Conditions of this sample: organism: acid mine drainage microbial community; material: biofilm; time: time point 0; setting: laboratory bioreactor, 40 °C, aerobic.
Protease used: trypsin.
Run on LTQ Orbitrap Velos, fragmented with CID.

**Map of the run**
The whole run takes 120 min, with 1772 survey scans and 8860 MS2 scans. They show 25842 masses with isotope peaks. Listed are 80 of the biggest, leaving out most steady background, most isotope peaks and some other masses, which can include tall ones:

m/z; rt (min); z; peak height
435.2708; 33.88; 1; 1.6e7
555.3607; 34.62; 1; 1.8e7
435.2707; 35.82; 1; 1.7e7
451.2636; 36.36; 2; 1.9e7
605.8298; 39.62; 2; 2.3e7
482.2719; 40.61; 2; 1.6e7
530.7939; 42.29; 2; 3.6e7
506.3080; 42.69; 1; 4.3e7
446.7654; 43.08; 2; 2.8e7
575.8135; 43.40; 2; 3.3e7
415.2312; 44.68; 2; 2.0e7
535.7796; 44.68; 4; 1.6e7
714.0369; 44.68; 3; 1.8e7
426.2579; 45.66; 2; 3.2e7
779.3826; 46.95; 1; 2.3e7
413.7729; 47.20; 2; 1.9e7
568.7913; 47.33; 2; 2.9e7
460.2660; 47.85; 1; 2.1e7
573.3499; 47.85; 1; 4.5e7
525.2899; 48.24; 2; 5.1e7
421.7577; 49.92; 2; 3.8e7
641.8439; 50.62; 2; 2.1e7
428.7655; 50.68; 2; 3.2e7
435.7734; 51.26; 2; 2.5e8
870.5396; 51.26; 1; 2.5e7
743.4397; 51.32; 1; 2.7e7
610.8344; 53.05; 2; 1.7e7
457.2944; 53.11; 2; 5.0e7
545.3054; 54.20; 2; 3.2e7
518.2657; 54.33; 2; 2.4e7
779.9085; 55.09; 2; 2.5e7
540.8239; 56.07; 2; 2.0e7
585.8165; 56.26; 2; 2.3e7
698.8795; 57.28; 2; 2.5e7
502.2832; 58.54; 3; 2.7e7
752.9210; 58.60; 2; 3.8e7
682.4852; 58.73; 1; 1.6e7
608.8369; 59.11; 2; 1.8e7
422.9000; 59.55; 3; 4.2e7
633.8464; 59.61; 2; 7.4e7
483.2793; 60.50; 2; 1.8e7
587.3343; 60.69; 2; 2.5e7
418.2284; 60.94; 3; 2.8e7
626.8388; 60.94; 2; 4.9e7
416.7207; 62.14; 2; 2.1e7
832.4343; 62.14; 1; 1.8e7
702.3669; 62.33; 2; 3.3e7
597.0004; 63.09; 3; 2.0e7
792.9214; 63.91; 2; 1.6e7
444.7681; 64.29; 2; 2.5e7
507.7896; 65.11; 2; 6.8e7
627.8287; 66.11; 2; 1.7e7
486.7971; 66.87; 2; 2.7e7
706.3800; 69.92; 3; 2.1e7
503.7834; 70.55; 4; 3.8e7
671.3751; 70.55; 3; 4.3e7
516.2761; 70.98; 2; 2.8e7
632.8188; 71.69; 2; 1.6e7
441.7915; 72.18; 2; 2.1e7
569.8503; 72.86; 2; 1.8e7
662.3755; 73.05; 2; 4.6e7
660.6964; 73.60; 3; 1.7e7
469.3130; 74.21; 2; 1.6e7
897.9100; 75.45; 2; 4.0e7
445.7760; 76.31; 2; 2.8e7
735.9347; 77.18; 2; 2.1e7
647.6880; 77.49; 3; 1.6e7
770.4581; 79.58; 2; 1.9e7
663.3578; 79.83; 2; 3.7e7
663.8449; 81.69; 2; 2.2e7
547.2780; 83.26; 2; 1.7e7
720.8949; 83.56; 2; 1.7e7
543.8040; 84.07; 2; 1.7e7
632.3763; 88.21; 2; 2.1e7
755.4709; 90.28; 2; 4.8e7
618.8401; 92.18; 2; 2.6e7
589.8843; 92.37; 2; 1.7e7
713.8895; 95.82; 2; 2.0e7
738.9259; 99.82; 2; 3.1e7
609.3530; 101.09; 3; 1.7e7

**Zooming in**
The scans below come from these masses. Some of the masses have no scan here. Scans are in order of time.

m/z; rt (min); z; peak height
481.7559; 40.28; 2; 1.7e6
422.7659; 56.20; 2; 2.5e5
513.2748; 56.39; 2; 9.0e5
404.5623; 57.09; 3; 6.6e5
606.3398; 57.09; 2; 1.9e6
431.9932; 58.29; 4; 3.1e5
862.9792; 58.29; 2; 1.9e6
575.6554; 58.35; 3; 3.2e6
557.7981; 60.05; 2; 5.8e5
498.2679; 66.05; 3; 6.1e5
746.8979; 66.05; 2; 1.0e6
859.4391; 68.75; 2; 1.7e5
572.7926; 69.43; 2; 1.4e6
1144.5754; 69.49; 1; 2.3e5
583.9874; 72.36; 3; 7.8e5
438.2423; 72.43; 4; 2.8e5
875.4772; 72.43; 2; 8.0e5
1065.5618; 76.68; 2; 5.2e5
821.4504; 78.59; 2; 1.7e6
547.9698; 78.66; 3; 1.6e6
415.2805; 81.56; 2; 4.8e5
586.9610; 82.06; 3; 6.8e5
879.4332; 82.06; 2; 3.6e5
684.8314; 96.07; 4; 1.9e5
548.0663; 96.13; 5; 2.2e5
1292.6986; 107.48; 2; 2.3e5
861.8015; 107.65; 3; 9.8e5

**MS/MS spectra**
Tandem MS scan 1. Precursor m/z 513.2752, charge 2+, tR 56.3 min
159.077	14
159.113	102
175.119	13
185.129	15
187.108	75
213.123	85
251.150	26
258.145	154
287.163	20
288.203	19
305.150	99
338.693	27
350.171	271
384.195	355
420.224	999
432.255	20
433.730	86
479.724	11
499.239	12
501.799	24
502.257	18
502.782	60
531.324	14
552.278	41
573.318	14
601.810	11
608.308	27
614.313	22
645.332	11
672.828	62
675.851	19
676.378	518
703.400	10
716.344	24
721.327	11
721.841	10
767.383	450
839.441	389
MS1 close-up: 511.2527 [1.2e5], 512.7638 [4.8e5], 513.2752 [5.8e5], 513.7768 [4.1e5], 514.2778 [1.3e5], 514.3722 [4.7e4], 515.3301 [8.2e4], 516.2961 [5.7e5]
Call: SVYPYQIR
Confidence in the match: 85%
Other contenders: another sequence or form, 15%
Fragment assignments: {"y6++": 420.224, "y5": 676.378, "y6": 839.441, "b3": 350.171, "a2": 159.113, "b2": 187.108, "y5++": 338.693, "y2": 288.203, "y1": 175.119}

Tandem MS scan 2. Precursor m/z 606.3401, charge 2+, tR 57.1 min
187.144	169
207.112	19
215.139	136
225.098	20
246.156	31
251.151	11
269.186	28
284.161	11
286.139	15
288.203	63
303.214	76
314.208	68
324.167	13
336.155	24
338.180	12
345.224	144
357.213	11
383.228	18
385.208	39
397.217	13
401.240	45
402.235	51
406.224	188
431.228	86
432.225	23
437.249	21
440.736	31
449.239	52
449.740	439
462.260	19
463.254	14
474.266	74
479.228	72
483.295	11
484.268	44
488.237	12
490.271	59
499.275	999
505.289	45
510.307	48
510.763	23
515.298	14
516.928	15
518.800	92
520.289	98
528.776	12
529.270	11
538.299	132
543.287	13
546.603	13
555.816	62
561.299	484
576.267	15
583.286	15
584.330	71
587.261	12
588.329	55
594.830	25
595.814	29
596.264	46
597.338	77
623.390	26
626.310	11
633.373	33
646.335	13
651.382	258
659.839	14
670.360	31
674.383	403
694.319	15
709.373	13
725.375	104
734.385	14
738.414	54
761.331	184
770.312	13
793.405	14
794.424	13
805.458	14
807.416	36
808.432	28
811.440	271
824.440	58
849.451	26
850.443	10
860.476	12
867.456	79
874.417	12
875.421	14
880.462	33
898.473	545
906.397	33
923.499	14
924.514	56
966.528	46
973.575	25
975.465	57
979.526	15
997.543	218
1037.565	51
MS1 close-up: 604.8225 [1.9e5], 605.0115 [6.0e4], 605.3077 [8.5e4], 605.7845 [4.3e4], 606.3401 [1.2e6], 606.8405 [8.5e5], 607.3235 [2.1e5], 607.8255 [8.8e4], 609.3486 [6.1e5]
Call: TLVSHLSQ(deam)VAR
Confidence in the match: 99%
Fragment assignments: {"y9++": 499.275, "y8": 898.473, "y5": 561.299, "y8++": 449.740, "y6": 674.383, "y7": 811.440, "b6": 651.382, "y9": 997.543, "y7++": 406.224, "a2": 187.144, "y3": 345.224, "b2": 215.139, "b5": 538.299, "b5-H2O": 520.289, "b8": 867.456, "p-H2O++": 597.338, "y4": 474.266, "b3": 314.208, "y10++": 555.816, "y9-H2O++": 490.271, "b7": 738.414, "b10": 1037.565, "a5": 510.307, "b9": 966.528, "b4": 401.240, "y8-H2O": 880.462, "b6-H2O": 633.373, "y2": 246.156, "y8-H2O++": 440.736, "b8-H2O": 849.451, "a6": 623.390, "int LVSH": 437.249, "int SH": 225.098, "b4-H2O": 383.228, "y9-H2O": 979.526, "int VSH": 324.167, "y5-H2O": 543.287, "y7-H2O++": 397.217, "int SHL": 338.180, "int HL": 251.151}

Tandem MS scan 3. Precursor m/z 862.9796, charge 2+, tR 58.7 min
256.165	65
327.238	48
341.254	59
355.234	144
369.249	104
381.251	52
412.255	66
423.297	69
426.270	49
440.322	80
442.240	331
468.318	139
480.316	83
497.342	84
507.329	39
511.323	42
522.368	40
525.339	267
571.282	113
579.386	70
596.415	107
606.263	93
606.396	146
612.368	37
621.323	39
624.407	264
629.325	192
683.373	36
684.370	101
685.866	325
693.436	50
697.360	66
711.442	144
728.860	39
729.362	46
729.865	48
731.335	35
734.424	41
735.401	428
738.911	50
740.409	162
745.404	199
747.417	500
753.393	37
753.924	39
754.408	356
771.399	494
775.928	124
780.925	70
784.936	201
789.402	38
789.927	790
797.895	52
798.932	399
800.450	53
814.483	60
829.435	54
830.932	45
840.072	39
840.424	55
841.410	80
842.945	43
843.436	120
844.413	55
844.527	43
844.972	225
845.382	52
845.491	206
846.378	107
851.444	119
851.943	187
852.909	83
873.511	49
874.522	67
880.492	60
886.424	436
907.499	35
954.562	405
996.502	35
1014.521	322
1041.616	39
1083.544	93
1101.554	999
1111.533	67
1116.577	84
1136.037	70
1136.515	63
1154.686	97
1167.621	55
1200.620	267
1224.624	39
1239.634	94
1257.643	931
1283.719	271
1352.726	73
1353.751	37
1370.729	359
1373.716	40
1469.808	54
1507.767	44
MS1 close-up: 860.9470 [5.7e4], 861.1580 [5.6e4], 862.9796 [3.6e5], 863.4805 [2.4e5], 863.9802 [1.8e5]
Call: GVVVLGVSKDSLESHAK
Confidence in the match: 99%
Fragment assignments: {"y10": 1101.554, "y12": 1257.643, "b16++": 789.927, "y7": 771.399, "y8": 886.424, "y14++": 735.401, "b10": 954.562, "b15++": 754.408, "y4": 442.240, "y13++": 685.866, "y9": 1014.521, "b13": 1283.719, "b6": 525.339, "y11": 1200.620, "b7": 624.407, "y15++": 784.936, "b15-H2O++": 745.404, "y12++": 629.325, "b7-H2O": 606.396, "b8": 711.442, "b4": 355.234, "b5": 468.318, "y15-H2O++": 775.928, "y5": 571.282, "a7": 596.415, "int VVLG": 369.249, "y6": 684.370, "b12": 1154.686, "y12-H2O": 1239.634, "y10-H2O": 1083.544, "a6": 497.342, "a5": 440.322, "b16-H2O++": 780.925, "b3": 256.165, "a4": 327.238, "b6-H2O": 507.329, "y7-H2O": 753.393, "y9-H2O": 996.502}

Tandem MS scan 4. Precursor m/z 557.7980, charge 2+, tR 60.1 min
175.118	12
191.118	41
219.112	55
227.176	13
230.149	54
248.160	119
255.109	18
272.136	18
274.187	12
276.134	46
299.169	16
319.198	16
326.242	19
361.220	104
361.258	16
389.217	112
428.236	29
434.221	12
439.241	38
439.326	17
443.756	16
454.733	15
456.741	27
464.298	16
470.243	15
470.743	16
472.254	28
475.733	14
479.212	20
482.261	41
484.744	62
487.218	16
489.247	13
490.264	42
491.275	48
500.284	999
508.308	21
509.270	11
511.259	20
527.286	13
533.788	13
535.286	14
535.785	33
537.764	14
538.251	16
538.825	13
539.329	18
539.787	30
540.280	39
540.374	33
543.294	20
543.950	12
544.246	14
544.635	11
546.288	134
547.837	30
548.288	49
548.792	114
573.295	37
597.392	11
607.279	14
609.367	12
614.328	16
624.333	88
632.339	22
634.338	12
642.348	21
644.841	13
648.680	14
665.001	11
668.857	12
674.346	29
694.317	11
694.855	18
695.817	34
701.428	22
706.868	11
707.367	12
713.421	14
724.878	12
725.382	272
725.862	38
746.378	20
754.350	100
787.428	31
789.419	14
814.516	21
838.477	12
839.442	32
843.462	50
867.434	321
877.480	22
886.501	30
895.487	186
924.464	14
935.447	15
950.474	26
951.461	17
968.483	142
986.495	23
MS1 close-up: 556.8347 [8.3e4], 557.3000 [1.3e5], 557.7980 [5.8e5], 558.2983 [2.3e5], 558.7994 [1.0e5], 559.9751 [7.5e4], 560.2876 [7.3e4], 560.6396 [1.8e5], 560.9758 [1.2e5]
Call: DRSFTFITK
Confidence in the match: 90%
Fragment assignments: {"y8++": 500.284, "b7": 867.434, "b8": 968.483, "y2": 248.160, "p-H2O++": 548.792, "b6": 754.350, "b8++": 484.744, "y2-H2O": 230.149, "y7": 843.462, "y8-H2O++": 491.275, "a7": 839.442, "b8-H2O": 950.474, "y4": 508.308, "b2-NH3": 255.109, "b2": 272.136, "b8-NH3": 951.461, "b5": 607.279, "b7++": 434.221}

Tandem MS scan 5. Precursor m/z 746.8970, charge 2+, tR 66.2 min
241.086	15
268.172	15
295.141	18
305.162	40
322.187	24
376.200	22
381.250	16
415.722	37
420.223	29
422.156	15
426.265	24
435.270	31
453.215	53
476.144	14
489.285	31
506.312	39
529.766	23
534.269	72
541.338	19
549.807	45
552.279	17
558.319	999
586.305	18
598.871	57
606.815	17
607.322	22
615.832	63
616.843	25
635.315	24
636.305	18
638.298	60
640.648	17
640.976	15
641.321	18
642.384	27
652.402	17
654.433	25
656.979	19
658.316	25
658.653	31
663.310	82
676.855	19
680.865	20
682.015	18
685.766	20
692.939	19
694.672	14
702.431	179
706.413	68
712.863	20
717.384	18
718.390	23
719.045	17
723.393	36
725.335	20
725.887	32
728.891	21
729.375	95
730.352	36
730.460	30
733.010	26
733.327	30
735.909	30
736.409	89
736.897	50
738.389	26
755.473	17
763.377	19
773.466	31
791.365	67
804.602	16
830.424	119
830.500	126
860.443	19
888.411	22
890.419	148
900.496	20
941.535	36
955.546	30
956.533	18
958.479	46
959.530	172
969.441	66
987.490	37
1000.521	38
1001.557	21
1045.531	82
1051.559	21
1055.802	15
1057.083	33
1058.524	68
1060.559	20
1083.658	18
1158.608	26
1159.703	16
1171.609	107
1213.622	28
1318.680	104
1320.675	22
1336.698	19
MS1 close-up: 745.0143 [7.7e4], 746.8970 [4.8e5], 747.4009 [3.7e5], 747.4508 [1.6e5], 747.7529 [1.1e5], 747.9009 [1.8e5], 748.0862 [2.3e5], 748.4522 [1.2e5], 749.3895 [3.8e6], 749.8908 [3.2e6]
Call: VYDREGAPVALFR
Confidence in the match: 99%
Fragment assignments: {"y10++": 558.319, "y6": 702.431, "y9": 959.530, "b11": 1171.609, "b12": 1318.680, "b5": 663.310, "b4": 534.269, "b10": 1058.524, "b7": 791.365, "y11++": 615.832, "y10-NH3++": 549.807, "y2-NH3": 305.162, "y4": 506.312, "b9": 987.490, "y4-NH3": 489.285, "y3": 435.270, "y7": 773.466, "y11-NH3": 1213.622, "p-NH3++": 738.389, "y2": 322.187, "a5": 635.315, "b10++": 529.766, "y11-NH3++": 607.322, "b8": 888.411, "a7": 763.377, "b11++": 586.305, "int PVAL": 381.250}

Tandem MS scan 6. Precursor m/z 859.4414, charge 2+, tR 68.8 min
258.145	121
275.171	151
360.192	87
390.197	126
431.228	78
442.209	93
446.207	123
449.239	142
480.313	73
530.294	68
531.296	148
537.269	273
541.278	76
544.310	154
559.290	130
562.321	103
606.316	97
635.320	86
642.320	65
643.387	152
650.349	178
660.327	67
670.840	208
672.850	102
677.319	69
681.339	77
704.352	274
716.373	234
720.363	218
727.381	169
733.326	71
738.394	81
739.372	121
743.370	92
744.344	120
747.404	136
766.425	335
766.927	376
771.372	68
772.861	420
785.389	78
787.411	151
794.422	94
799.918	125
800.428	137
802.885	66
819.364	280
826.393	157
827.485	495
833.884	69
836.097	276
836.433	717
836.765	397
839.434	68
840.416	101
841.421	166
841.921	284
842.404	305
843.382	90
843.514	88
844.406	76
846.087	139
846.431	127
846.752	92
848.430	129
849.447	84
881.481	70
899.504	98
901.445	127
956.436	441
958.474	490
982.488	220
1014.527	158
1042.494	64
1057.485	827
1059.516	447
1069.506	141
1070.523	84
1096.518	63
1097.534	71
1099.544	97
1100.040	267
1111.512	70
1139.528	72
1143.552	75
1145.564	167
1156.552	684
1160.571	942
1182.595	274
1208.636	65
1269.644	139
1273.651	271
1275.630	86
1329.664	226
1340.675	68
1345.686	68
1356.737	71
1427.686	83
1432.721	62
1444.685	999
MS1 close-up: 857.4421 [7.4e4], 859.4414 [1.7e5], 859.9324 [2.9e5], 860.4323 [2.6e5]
Call: YTIAIVTHN(deam)MQQAAR
Confidence in the match: 99%
Fragment assignments: {"y9": 1057.485, "y10": 1156.552, "y8": 956.436, "y6": 704.352, "y12++": 670.840, "y13++": 727.381, "b10": 1145.564, "b9": 1014.527, "b5-H2O": 544.310, "b6-H2O": 643.387, "b4": 449.239, "y11": 1269.644, "b5": 562.321, "b8": 899.504, "b3-H2O": 360.192, "y11++": 635.320, "b4-H2O": 431.228, "y10-NH3": 1139.528, "b8-H2O": 881.481, "y12": 1340.675}

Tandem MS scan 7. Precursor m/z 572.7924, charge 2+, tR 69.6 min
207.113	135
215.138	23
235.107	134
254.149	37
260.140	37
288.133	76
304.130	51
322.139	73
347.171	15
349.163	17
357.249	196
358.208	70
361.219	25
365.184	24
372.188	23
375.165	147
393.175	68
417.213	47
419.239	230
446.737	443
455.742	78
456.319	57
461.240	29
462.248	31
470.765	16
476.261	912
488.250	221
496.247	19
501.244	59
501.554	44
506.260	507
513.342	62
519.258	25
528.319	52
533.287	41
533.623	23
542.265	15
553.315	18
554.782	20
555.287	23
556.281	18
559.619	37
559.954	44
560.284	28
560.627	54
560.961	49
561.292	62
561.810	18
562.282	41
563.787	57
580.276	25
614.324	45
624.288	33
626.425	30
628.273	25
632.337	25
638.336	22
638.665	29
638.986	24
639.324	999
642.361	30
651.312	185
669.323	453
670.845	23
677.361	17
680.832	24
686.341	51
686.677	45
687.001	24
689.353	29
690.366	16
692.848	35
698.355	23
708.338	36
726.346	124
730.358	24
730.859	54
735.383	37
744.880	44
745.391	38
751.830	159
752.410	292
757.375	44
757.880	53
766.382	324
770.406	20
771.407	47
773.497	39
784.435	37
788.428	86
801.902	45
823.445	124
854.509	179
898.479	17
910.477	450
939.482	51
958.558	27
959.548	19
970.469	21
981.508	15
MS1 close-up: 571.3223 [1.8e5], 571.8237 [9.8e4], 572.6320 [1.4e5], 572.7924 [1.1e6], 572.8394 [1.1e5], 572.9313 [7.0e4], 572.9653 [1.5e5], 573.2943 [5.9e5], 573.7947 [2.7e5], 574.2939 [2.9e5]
Call: YASALYGPFR
Confidence in the match: 99%
Fragment assignments: {"y5": 639.324, "y4": 476.261, "b5": 506.260, "b6": 669.323, "y8": 910.477, "y8-H2O++": 446.737, "y6": 752.410, "y3": 419.239, "b5-H2O": 488.250, "b6-H2O": 651.312, "b4-H2O": 375.165, "a2": 207.113, "b2": 235.107, "b7": 726.346, "y7": 823.445, "y8++": 455.742, "b3": 322.139, "b4": 393.175, "p-H2O++": 563.787, "b3-H2O": 304.130, "y6-NH3": 735.383, "b7-H2O": 708.338, "a4": 365.184, "b9": 970.469, "y9": 981.508}

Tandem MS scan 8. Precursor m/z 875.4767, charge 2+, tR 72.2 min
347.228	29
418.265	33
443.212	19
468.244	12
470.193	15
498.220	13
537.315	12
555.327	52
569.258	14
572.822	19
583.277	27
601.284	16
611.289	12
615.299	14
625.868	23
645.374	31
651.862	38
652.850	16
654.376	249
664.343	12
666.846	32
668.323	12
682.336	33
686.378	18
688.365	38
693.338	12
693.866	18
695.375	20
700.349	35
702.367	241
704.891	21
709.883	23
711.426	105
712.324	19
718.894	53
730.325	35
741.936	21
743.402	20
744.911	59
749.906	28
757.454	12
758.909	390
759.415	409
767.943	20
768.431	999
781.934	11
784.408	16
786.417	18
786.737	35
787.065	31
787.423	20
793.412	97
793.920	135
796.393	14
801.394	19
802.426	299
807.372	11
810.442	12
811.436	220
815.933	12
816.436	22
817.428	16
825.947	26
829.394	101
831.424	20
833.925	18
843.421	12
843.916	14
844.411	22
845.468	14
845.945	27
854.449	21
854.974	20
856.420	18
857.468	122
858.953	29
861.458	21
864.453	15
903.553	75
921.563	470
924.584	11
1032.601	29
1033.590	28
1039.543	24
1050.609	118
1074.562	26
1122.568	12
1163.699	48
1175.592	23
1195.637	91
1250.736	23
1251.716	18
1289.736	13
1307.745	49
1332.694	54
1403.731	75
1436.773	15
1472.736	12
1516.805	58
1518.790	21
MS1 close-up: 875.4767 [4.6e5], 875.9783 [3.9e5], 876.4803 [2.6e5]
Call: VDVQ(deam)GSLEPIRHALSK
Confidence in the match: 99%
Fragment assignments: {"y14++": 768.431, "y8": 921.563, "y14-H2O++": 759.415, "b14++": 758.909, "b15++": 802.426, "y12++": 654.376, "b13++": 702.367, "b15-NH3++": 793.920, "y9": 1050.609, "y6": 711.426, "b8": 829.394, "b15-H2O++": 793.412, "b11": 1195.637, "y8-H2O": 903.553, "b13": 1403.731, "b14": 1516.805, "b12": 1332.694, "y13++": 718.894, "y5": 555.327, "y12": 1307.745, "y10": 1163.699, "b7": 700.349, "b7-H2O": 682.336, "y4": 418.265, "b12++": 666.846, "y12-H2O++": 645.374, "y3": 347.228, "y9-H2O": 1032.601, "b14-H2O++": 749.906, "y9-NH3": 1033.590, "y15++": 825.947, "b10": 1039.543, "y11++": 625.868, "y13-H2O++": 709.883, "y11": 1250.736, "b4": 443.212, "a8": 801.394, "b13-NH3++": 693.866, "y15-NH3++": 817.428, "y13": 1436.773, "b6-H2O": 569.258, "y12-H2O": 1289.736, "y5-H2O": 537.315}

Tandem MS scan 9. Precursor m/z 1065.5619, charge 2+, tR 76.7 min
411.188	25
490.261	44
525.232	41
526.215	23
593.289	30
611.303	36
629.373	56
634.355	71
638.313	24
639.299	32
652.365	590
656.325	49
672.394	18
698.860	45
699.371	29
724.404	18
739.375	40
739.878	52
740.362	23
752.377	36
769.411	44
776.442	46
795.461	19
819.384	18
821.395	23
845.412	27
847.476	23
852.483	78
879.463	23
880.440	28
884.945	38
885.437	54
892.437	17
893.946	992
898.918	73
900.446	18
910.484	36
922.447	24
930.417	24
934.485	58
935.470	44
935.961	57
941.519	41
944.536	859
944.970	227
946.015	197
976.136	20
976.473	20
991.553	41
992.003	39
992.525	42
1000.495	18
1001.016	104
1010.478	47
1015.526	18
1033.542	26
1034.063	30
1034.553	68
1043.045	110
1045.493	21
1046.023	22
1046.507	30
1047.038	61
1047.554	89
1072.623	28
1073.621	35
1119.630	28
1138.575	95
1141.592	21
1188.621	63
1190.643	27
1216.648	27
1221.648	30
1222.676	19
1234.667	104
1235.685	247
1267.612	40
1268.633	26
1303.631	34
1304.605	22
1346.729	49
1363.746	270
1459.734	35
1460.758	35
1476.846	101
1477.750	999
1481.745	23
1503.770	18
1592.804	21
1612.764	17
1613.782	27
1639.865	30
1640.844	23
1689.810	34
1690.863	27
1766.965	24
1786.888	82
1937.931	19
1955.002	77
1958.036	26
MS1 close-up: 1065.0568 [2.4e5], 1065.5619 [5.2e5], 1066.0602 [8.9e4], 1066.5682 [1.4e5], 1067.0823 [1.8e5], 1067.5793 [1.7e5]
Call: KLTPPDPIEKDLYEISDR isolated at M+1
Confidence in the match: 99%
Fragment assignments: {"y12": 1477.750, "y15++": 893.946, "b6": 652.365, "y17++": 1001.016, "b11": 1234.667, "y9": 1138.575, "y15": 1786.888, "b17": 1955.002, "b6-H2O": 634.355, "y16-NH3++": 935.961, "y15-NH3++": 885.437, "y12++ 13C": 739.878, "y8": 1010.478, "y16-H2O++": 935.470, "y4": 490.261, "b9": 991.553, "y10": 1267.612, "y12++": 739.375, "y17-H2O++": 992.003, "y15-H2O++": 884.945, "y12-H2O": 1459.734, "y14": 1689.810, "b14": 1639.865, "b10": 1119.630, "b11-H2O": 1216.648, "y14++": 845.412, "int TPPD": 411.188}

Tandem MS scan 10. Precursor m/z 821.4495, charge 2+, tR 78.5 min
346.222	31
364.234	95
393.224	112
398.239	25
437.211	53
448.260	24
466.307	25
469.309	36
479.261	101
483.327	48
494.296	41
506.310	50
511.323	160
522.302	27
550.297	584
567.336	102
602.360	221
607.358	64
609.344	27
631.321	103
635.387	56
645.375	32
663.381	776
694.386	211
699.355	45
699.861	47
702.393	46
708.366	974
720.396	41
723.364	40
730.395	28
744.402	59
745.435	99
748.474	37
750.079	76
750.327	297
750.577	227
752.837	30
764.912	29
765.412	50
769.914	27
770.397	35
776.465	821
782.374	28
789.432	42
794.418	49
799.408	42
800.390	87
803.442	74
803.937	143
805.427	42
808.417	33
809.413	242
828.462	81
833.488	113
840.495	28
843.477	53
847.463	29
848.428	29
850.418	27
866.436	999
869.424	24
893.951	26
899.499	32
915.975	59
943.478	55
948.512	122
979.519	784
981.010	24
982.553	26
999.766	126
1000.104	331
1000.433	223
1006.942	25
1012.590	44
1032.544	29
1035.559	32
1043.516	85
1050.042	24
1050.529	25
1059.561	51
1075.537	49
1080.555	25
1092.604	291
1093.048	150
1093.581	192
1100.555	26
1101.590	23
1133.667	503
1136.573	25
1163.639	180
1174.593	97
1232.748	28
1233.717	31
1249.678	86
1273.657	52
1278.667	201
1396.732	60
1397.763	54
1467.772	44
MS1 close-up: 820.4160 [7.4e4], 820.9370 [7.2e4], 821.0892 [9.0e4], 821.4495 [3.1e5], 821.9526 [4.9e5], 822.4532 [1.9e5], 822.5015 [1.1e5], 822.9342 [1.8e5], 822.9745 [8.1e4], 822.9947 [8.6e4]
Call: LLHDAIIGDSTLFAR
Confidence in the match: 99%
Fragment assignments: {"y8": 866.436, "y13++": 708.366, "b7": 776.465, "y9": 979.519, "b6": 663.381, "b5": 550.297, "y10": 1092.604, "y7": 809.413, "y6": 694.386, "y12": 1278.667, "y11": 1163.639, "b9": 948.512, "b8": 833.488, "y3": 393.224, "y12-NH3++": 631.321, "b4": 479.261, "b3": 364.234, "b12": 1249.678, "y5": 607.358, "b13": 1396.732, "a6": 635.387, "int LHDA": 437.211, "y14++ 13C": 765.412, "y4": 506.310, "y13-H2O++ 13C": 699.861, "y13-H2O++": 699.355, "b14": 1467.772, "a7": 748.474, "b6-H2O": 645.375, "b3-H2O": 346.222, "y8-H2O": 848.428, "y14++": 764.912, "a5": 522.302}

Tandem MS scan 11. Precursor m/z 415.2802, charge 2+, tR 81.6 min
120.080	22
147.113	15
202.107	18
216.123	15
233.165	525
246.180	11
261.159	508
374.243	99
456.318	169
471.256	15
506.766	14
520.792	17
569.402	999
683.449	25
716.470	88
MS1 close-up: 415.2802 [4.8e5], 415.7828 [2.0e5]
Call: LFLPLVK
Confidence in the match: 98%
Fragment assignments: {"y5": 569.402, "a2": 233.165, "b2": 261.159, "y4": 456.318, "b3": 374.243, "y6": 716.470, "b6": 683.449, "immonium F": 120.080, "y1": 147.113, "y2": 246.180}

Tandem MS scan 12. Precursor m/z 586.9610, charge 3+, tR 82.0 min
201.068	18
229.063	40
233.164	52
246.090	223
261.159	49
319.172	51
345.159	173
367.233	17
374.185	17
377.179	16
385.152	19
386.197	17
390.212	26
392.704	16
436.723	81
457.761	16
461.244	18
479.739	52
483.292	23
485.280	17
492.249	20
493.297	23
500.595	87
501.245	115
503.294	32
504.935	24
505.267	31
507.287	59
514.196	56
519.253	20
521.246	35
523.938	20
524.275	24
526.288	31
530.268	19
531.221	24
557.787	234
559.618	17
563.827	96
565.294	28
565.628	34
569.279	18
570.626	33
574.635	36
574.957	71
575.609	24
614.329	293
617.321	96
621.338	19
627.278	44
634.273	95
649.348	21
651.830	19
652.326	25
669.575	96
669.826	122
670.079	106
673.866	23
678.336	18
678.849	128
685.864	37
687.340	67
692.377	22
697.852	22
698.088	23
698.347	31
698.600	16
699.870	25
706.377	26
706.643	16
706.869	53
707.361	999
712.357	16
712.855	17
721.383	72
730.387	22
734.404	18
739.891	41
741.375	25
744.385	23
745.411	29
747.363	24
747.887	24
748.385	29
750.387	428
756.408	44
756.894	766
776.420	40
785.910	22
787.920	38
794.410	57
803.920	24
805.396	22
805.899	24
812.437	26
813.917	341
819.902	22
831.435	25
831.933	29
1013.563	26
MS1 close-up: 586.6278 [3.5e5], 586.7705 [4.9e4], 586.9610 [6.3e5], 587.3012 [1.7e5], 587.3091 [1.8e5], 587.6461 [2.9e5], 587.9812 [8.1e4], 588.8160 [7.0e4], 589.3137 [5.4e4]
Call: MNVGQ(deam)ILETHLGM(ox)AAR isolated at M+1
Confidence in the match: 90%
Fragment assignments: {"y13++": 707.361, "y14++": 756.894, "y15++": 813.917, "y11++": 614.329, "y10++": 557.787, "b2": 246.090, "b3": 345.159, "y12++": 678.849, "y9++": 501.245, "y8++": 436.723, "b5-NH3": 514.196, "b6-NH3": 627.278, "b2-NH3": 229.063, "y5": 521.246, "p-CH4SO+++ 13C": 565.628, "y14+++ 13C": 505.267, "y14-NH3++": 748.385, "p-CH4SO+++": 565.294, "y14+++": 504.935, "y15-NH3++ 13C": 805.899, "y14-H2O++": 747.887, "b5": 531.221, "y15-NH3++": 805.396, "b4-NH3": 385.152, "y7++": 386.197}

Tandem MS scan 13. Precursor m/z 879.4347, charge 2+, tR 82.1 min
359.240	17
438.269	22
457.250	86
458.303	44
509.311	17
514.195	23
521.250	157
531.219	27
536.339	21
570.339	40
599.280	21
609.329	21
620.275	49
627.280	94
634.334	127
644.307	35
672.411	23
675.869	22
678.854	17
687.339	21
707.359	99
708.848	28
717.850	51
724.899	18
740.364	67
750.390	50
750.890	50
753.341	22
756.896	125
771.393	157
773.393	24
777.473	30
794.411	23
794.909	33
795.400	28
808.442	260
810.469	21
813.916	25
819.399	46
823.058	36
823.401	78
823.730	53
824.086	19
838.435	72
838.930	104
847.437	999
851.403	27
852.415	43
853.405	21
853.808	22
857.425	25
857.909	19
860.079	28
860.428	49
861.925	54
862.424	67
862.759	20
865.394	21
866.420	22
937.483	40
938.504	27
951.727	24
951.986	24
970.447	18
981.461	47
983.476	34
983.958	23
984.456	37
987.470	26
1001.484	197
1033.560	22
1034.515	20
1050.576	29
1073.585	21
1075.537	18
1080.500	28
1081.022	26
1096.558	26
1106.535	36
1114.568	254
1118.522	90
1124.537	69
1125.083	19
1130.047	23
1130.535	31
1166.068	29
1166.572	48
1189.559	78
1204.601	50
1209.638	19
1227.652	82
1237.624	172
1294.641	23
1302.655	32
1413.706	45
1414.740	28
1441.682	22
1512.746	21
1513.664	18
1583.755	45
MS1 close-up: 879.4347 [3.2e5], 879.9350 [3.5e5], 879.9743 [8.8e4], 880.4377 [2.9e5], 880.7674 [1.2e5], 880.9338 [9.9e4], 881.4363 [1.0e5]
Call: MNVGQ(deam)ILETHLGM(ox)AAR
Confidence in the match: 98%
Fragment assignments: {"p-CH4SO++": 847.437, "y8-CH4SO": 808.442, "y10": 1114.568, "y9": 1001.484, "b11": 1237.624, "y7": 771.393, "y5": 521.250, "y6": 634.334, "y14++": 756.896, "y13++": 707.359, "b6-NH3": 627.280, "y5-CH4SO": 457.250, "y11": 1227.652, "b10": 1124.537, "b7-NH3": 740.364, "b15": 1583.755, "y13": 1413.706, "y9-CH4SO": 937.483, "y6-CH4SO": 570.339, "y9-NH3": 984.456, "b10-H2O": 1106.535, "b6": 644.307, "y9-H2O": 983.476, "y10-CH4SO": 1050.576, "b5": 531.219, "y10-H2O": 1096.558, "y15++": 813.916, "b5-NH3": 514.195, "b12": 1294.641, "b13": 1441.682, "y11-H2O": 1209.638, "y14-CH4SO++": 724.899, "b9-NH3": 970.447, "y12++": 678.854}

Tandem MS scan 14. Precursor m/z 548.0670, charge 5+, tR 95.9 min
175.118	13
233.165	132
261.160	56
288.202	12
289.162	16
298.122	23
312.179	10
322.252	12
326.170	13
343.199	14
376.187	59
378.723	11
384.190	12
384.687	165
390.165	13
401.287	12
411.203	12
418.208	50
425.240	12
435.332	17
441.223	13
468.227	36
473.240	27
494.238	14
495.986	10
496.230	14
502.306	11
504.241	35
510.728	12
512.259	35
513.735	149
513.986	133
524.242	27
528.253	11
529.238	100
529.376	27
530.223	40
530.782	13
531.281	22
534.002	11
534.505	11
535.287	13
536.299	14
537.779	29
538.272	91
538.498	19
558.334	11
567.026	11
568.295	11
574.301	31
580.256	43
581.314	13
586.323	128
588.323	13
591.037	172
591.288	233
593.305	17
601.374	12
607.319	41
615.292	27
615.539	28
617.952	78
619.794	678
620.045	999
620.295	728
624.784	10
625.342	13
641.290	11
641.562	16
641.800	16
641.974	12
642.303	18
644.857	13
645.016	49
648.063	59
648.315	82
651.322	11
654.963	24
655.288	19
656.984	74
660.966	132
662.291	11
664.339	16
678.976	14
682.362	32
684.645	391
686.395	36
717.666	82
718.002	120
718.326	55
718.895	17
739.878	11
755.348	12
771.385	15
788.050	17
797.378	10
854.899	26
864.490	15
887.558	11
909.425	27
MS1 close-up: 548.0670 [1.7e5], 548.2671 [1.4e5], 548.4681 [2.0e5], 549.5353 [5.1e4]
Call: FLDPLVAELDHTHLN(deam)DHPFFSDR
Confidence in the match: 95%
Fragment assignments: {"y17+++": 684.645, "y6++": 384.687, "a2": 233.165, "y16+++": 660.966, "b5": 586.323, "y18+++ 13C": 718.002, "y18+++": 717.666, "y15+++": 617.952, "b17+++": 656.984, "b3": 376.187, "b2": 261.160, "y14+++": 580.256, "y4": 524.242, "b4": 473.240, "y12+++": 496.230, "y1": 175.118, "int LDP": 326.170, "int DPLV": 425.240, "y8++": 510.728, "y10++": 624.784}

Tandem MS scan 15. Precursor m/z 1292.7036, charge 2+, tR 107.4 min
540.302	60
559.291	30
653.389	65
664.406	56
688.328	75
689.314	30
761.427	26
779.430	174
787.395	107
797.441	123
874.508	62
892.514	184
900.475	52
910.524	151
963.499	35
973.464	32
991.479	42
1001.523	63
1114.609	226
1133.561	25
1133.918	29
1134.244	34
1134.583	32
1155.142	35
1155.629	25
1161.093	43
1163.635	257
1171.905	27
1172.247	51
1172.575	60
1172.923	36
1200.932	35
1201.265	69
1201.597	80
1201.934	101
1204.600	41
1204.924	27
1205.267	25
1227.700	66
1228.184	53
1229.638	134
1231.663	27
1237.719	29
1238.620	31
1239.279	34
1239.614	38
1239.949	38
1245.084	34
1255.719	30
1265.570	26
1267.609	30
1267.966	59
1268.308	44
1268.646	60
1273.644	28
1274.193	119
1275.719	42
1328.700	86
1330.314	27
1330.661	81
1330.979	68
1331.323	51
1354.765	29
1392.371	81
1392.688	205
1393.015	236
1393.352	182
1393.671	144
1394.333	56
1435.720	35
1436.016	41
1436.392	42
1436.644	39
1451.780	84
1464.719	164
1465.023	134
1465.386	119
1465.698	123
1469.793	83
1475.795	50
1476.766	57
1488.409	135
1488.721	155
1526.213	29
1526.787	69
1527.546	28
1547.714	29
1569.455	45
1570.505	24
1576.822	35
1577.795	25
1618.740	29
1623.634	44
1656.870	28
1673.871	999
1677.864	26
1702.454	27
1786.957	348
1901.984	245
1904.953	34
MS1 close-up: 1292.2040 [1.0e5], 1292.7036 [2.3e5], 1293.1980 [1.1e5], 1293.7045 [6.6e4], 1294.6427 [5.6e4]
Call: EKPITIDLPTFVDLTIVETDPAR isolated at M+1
Confidence in the match: 99%
Fragment assignments: {"y15": 1673.871, "y16": 1786.957, "y21++": 1163.635, "y17": 1901.984, "y10": 1114.609, "b8-H2O": 892.514, "b7-H2O": 779.430, "b8": 910.524, "y11": 1229.638, "b7": 797.441, "y7": 787.395, "y12": 1328.700, "b13-H2O": 1451.780, "b13": 1469.793, "y6": 688.328, "int PITIDL": 653.389, "y9": 1001.523, "int PITID": 540.302, "b6-H2O": 664.406, "y8": 900.475, "y13": 1475.795, "y14": 1576.822, "y5": 559.291, "b12": 1354.765, "y15-NH3": 1656.870}

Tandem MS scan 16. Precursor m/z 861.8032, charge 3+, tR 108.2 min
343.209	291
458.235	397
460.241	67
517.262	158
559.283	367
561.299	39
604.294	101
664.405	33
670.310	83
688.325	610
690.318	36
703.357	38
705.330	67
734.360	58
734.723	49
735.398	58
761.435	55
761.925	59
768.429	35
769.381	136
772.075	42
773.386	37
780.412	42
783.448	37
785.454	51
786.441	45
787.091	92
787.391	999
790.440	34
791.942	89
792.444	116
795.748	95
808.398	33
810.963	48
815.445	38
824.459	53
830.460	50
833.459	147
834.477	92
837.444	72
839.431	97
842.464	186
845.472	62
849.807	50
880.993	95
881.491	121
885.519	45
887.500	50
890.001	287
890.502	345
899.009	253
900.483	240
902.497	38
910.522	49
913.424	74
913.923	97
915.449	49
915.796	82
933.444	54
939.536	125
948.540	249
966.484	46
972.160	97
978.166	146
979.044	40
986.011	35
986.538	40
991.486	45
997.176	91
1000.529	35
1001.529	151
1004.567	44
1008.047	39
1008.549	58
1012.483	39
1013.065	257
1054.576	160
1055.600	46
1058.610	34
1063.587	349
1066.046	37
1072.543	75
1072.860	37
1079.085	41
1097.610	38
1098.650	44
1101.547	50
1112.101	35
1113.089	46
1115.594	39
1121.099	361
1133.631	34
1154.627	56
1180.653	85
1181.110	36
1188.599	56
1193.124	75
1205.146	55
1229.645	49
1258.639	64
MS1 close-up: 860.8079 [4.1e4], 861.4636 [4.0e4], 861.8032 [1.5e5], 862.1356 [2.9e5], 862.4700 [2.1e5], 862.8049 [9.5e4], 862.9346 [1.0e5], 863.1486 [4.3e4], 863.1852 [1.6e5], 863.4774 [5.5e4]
Call: EKPITIDLPTFVDLTIVETDPAR
Confidence in the match: 99%
Fragment assignments: {"y7": 787.391, "y6": 688.325, "y4": 458.235, "y5": 559.283, "b20++": 1121.099, "b19++": 1063.587, "b16-NH3++": 890.502, "y3": 343.209, "b16-H2O++": 890.001, "b18++": 1013.065, "b16++": 899.009, "b17++": 948.540, "y8": 900.483, "b15++": 842.464, "b19-H2O++": 1054.576, "y9": 1001.529, "b15-H2O++": 833.459, "y7-H2O": 769.381, "b17-H2O++": 939.536, "b14++ 13C": 792.444, "b14++": 791.942, "y6-H2O": 670.310, "y15++": 837.444, "y18++ 13C": 1008.549, "b13++": 735.398, "y21-H2O++": 1154.627, "b22++": 1205.146, "y11": 1229.645, "b8": 910.522, "b7-NH3": 780.412, "y18++": 1008.047, "b20-H2O++": 1112.101, "b6-H2O": 664.405}

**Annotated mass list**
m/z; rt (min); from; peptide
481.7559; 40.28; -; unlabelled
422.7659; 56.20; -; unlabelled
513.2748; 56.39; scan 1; SVYPYQIR
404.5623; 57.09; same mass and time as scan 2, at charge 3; TLVSHLSQ(deam)VAR
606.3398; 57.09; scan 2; TLVSHLSQ(deam)VAR
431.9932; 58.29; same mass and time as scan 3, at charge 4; GVVVLGVSKDSLESHAK
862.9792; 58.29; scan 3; GVVVLGVSKDSLESHAK
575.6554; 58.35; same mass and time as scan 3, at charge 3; GVVVLGVSKDSLESHAK
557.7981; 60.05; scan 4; DRSFTFITK
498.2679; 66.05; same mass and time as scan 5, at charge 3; VYDREGAPVALFR
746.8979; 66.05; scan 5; VYDREGAPVALFR
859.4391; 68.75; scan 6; YTIAIVTHN(deam)MQQAAR
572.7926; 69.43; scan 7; YASALYGPFR
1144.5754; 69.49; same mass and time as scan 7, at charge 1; YASALYGPFR
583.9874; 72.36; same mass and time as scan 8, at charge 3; VDVQ(deam)GSLEPIRHALSK
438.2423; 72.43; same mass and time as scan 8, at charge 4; VDVQ(deam)GSLEPIRHALSK
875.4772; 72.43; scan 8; VDVQ(deam)GSLEPIRHALSK
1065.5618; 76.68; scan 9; KLTPPDPIEKDLYEISDR isolated at M+1
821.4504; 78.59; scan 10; LLHDAIIGDSTLFAR
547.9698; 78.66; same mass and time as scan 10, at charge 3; LLHDAIIGDSTLFAR
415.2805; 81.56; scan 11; LFLPLVK
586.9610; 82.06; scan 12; MNVGQ(deam)ILETHLGM(ox)AAR isolated at M+1
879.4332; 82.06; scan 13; MNVGQ(deam)ILETHLGM(ox)AAR
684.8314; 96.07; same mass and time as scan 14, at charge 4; FLDPLVAELDHTHLN(deam)DHPFFSDR
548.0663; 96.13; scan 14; FLDPLVAELDHTHLN(deam)DHPFFSDR
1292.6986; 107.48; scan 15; EKPITIDLPTFVDLTIVETDPAR isolated at M+1
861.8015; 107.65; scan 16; EKPITIDLPTFVDLTIVETDPAR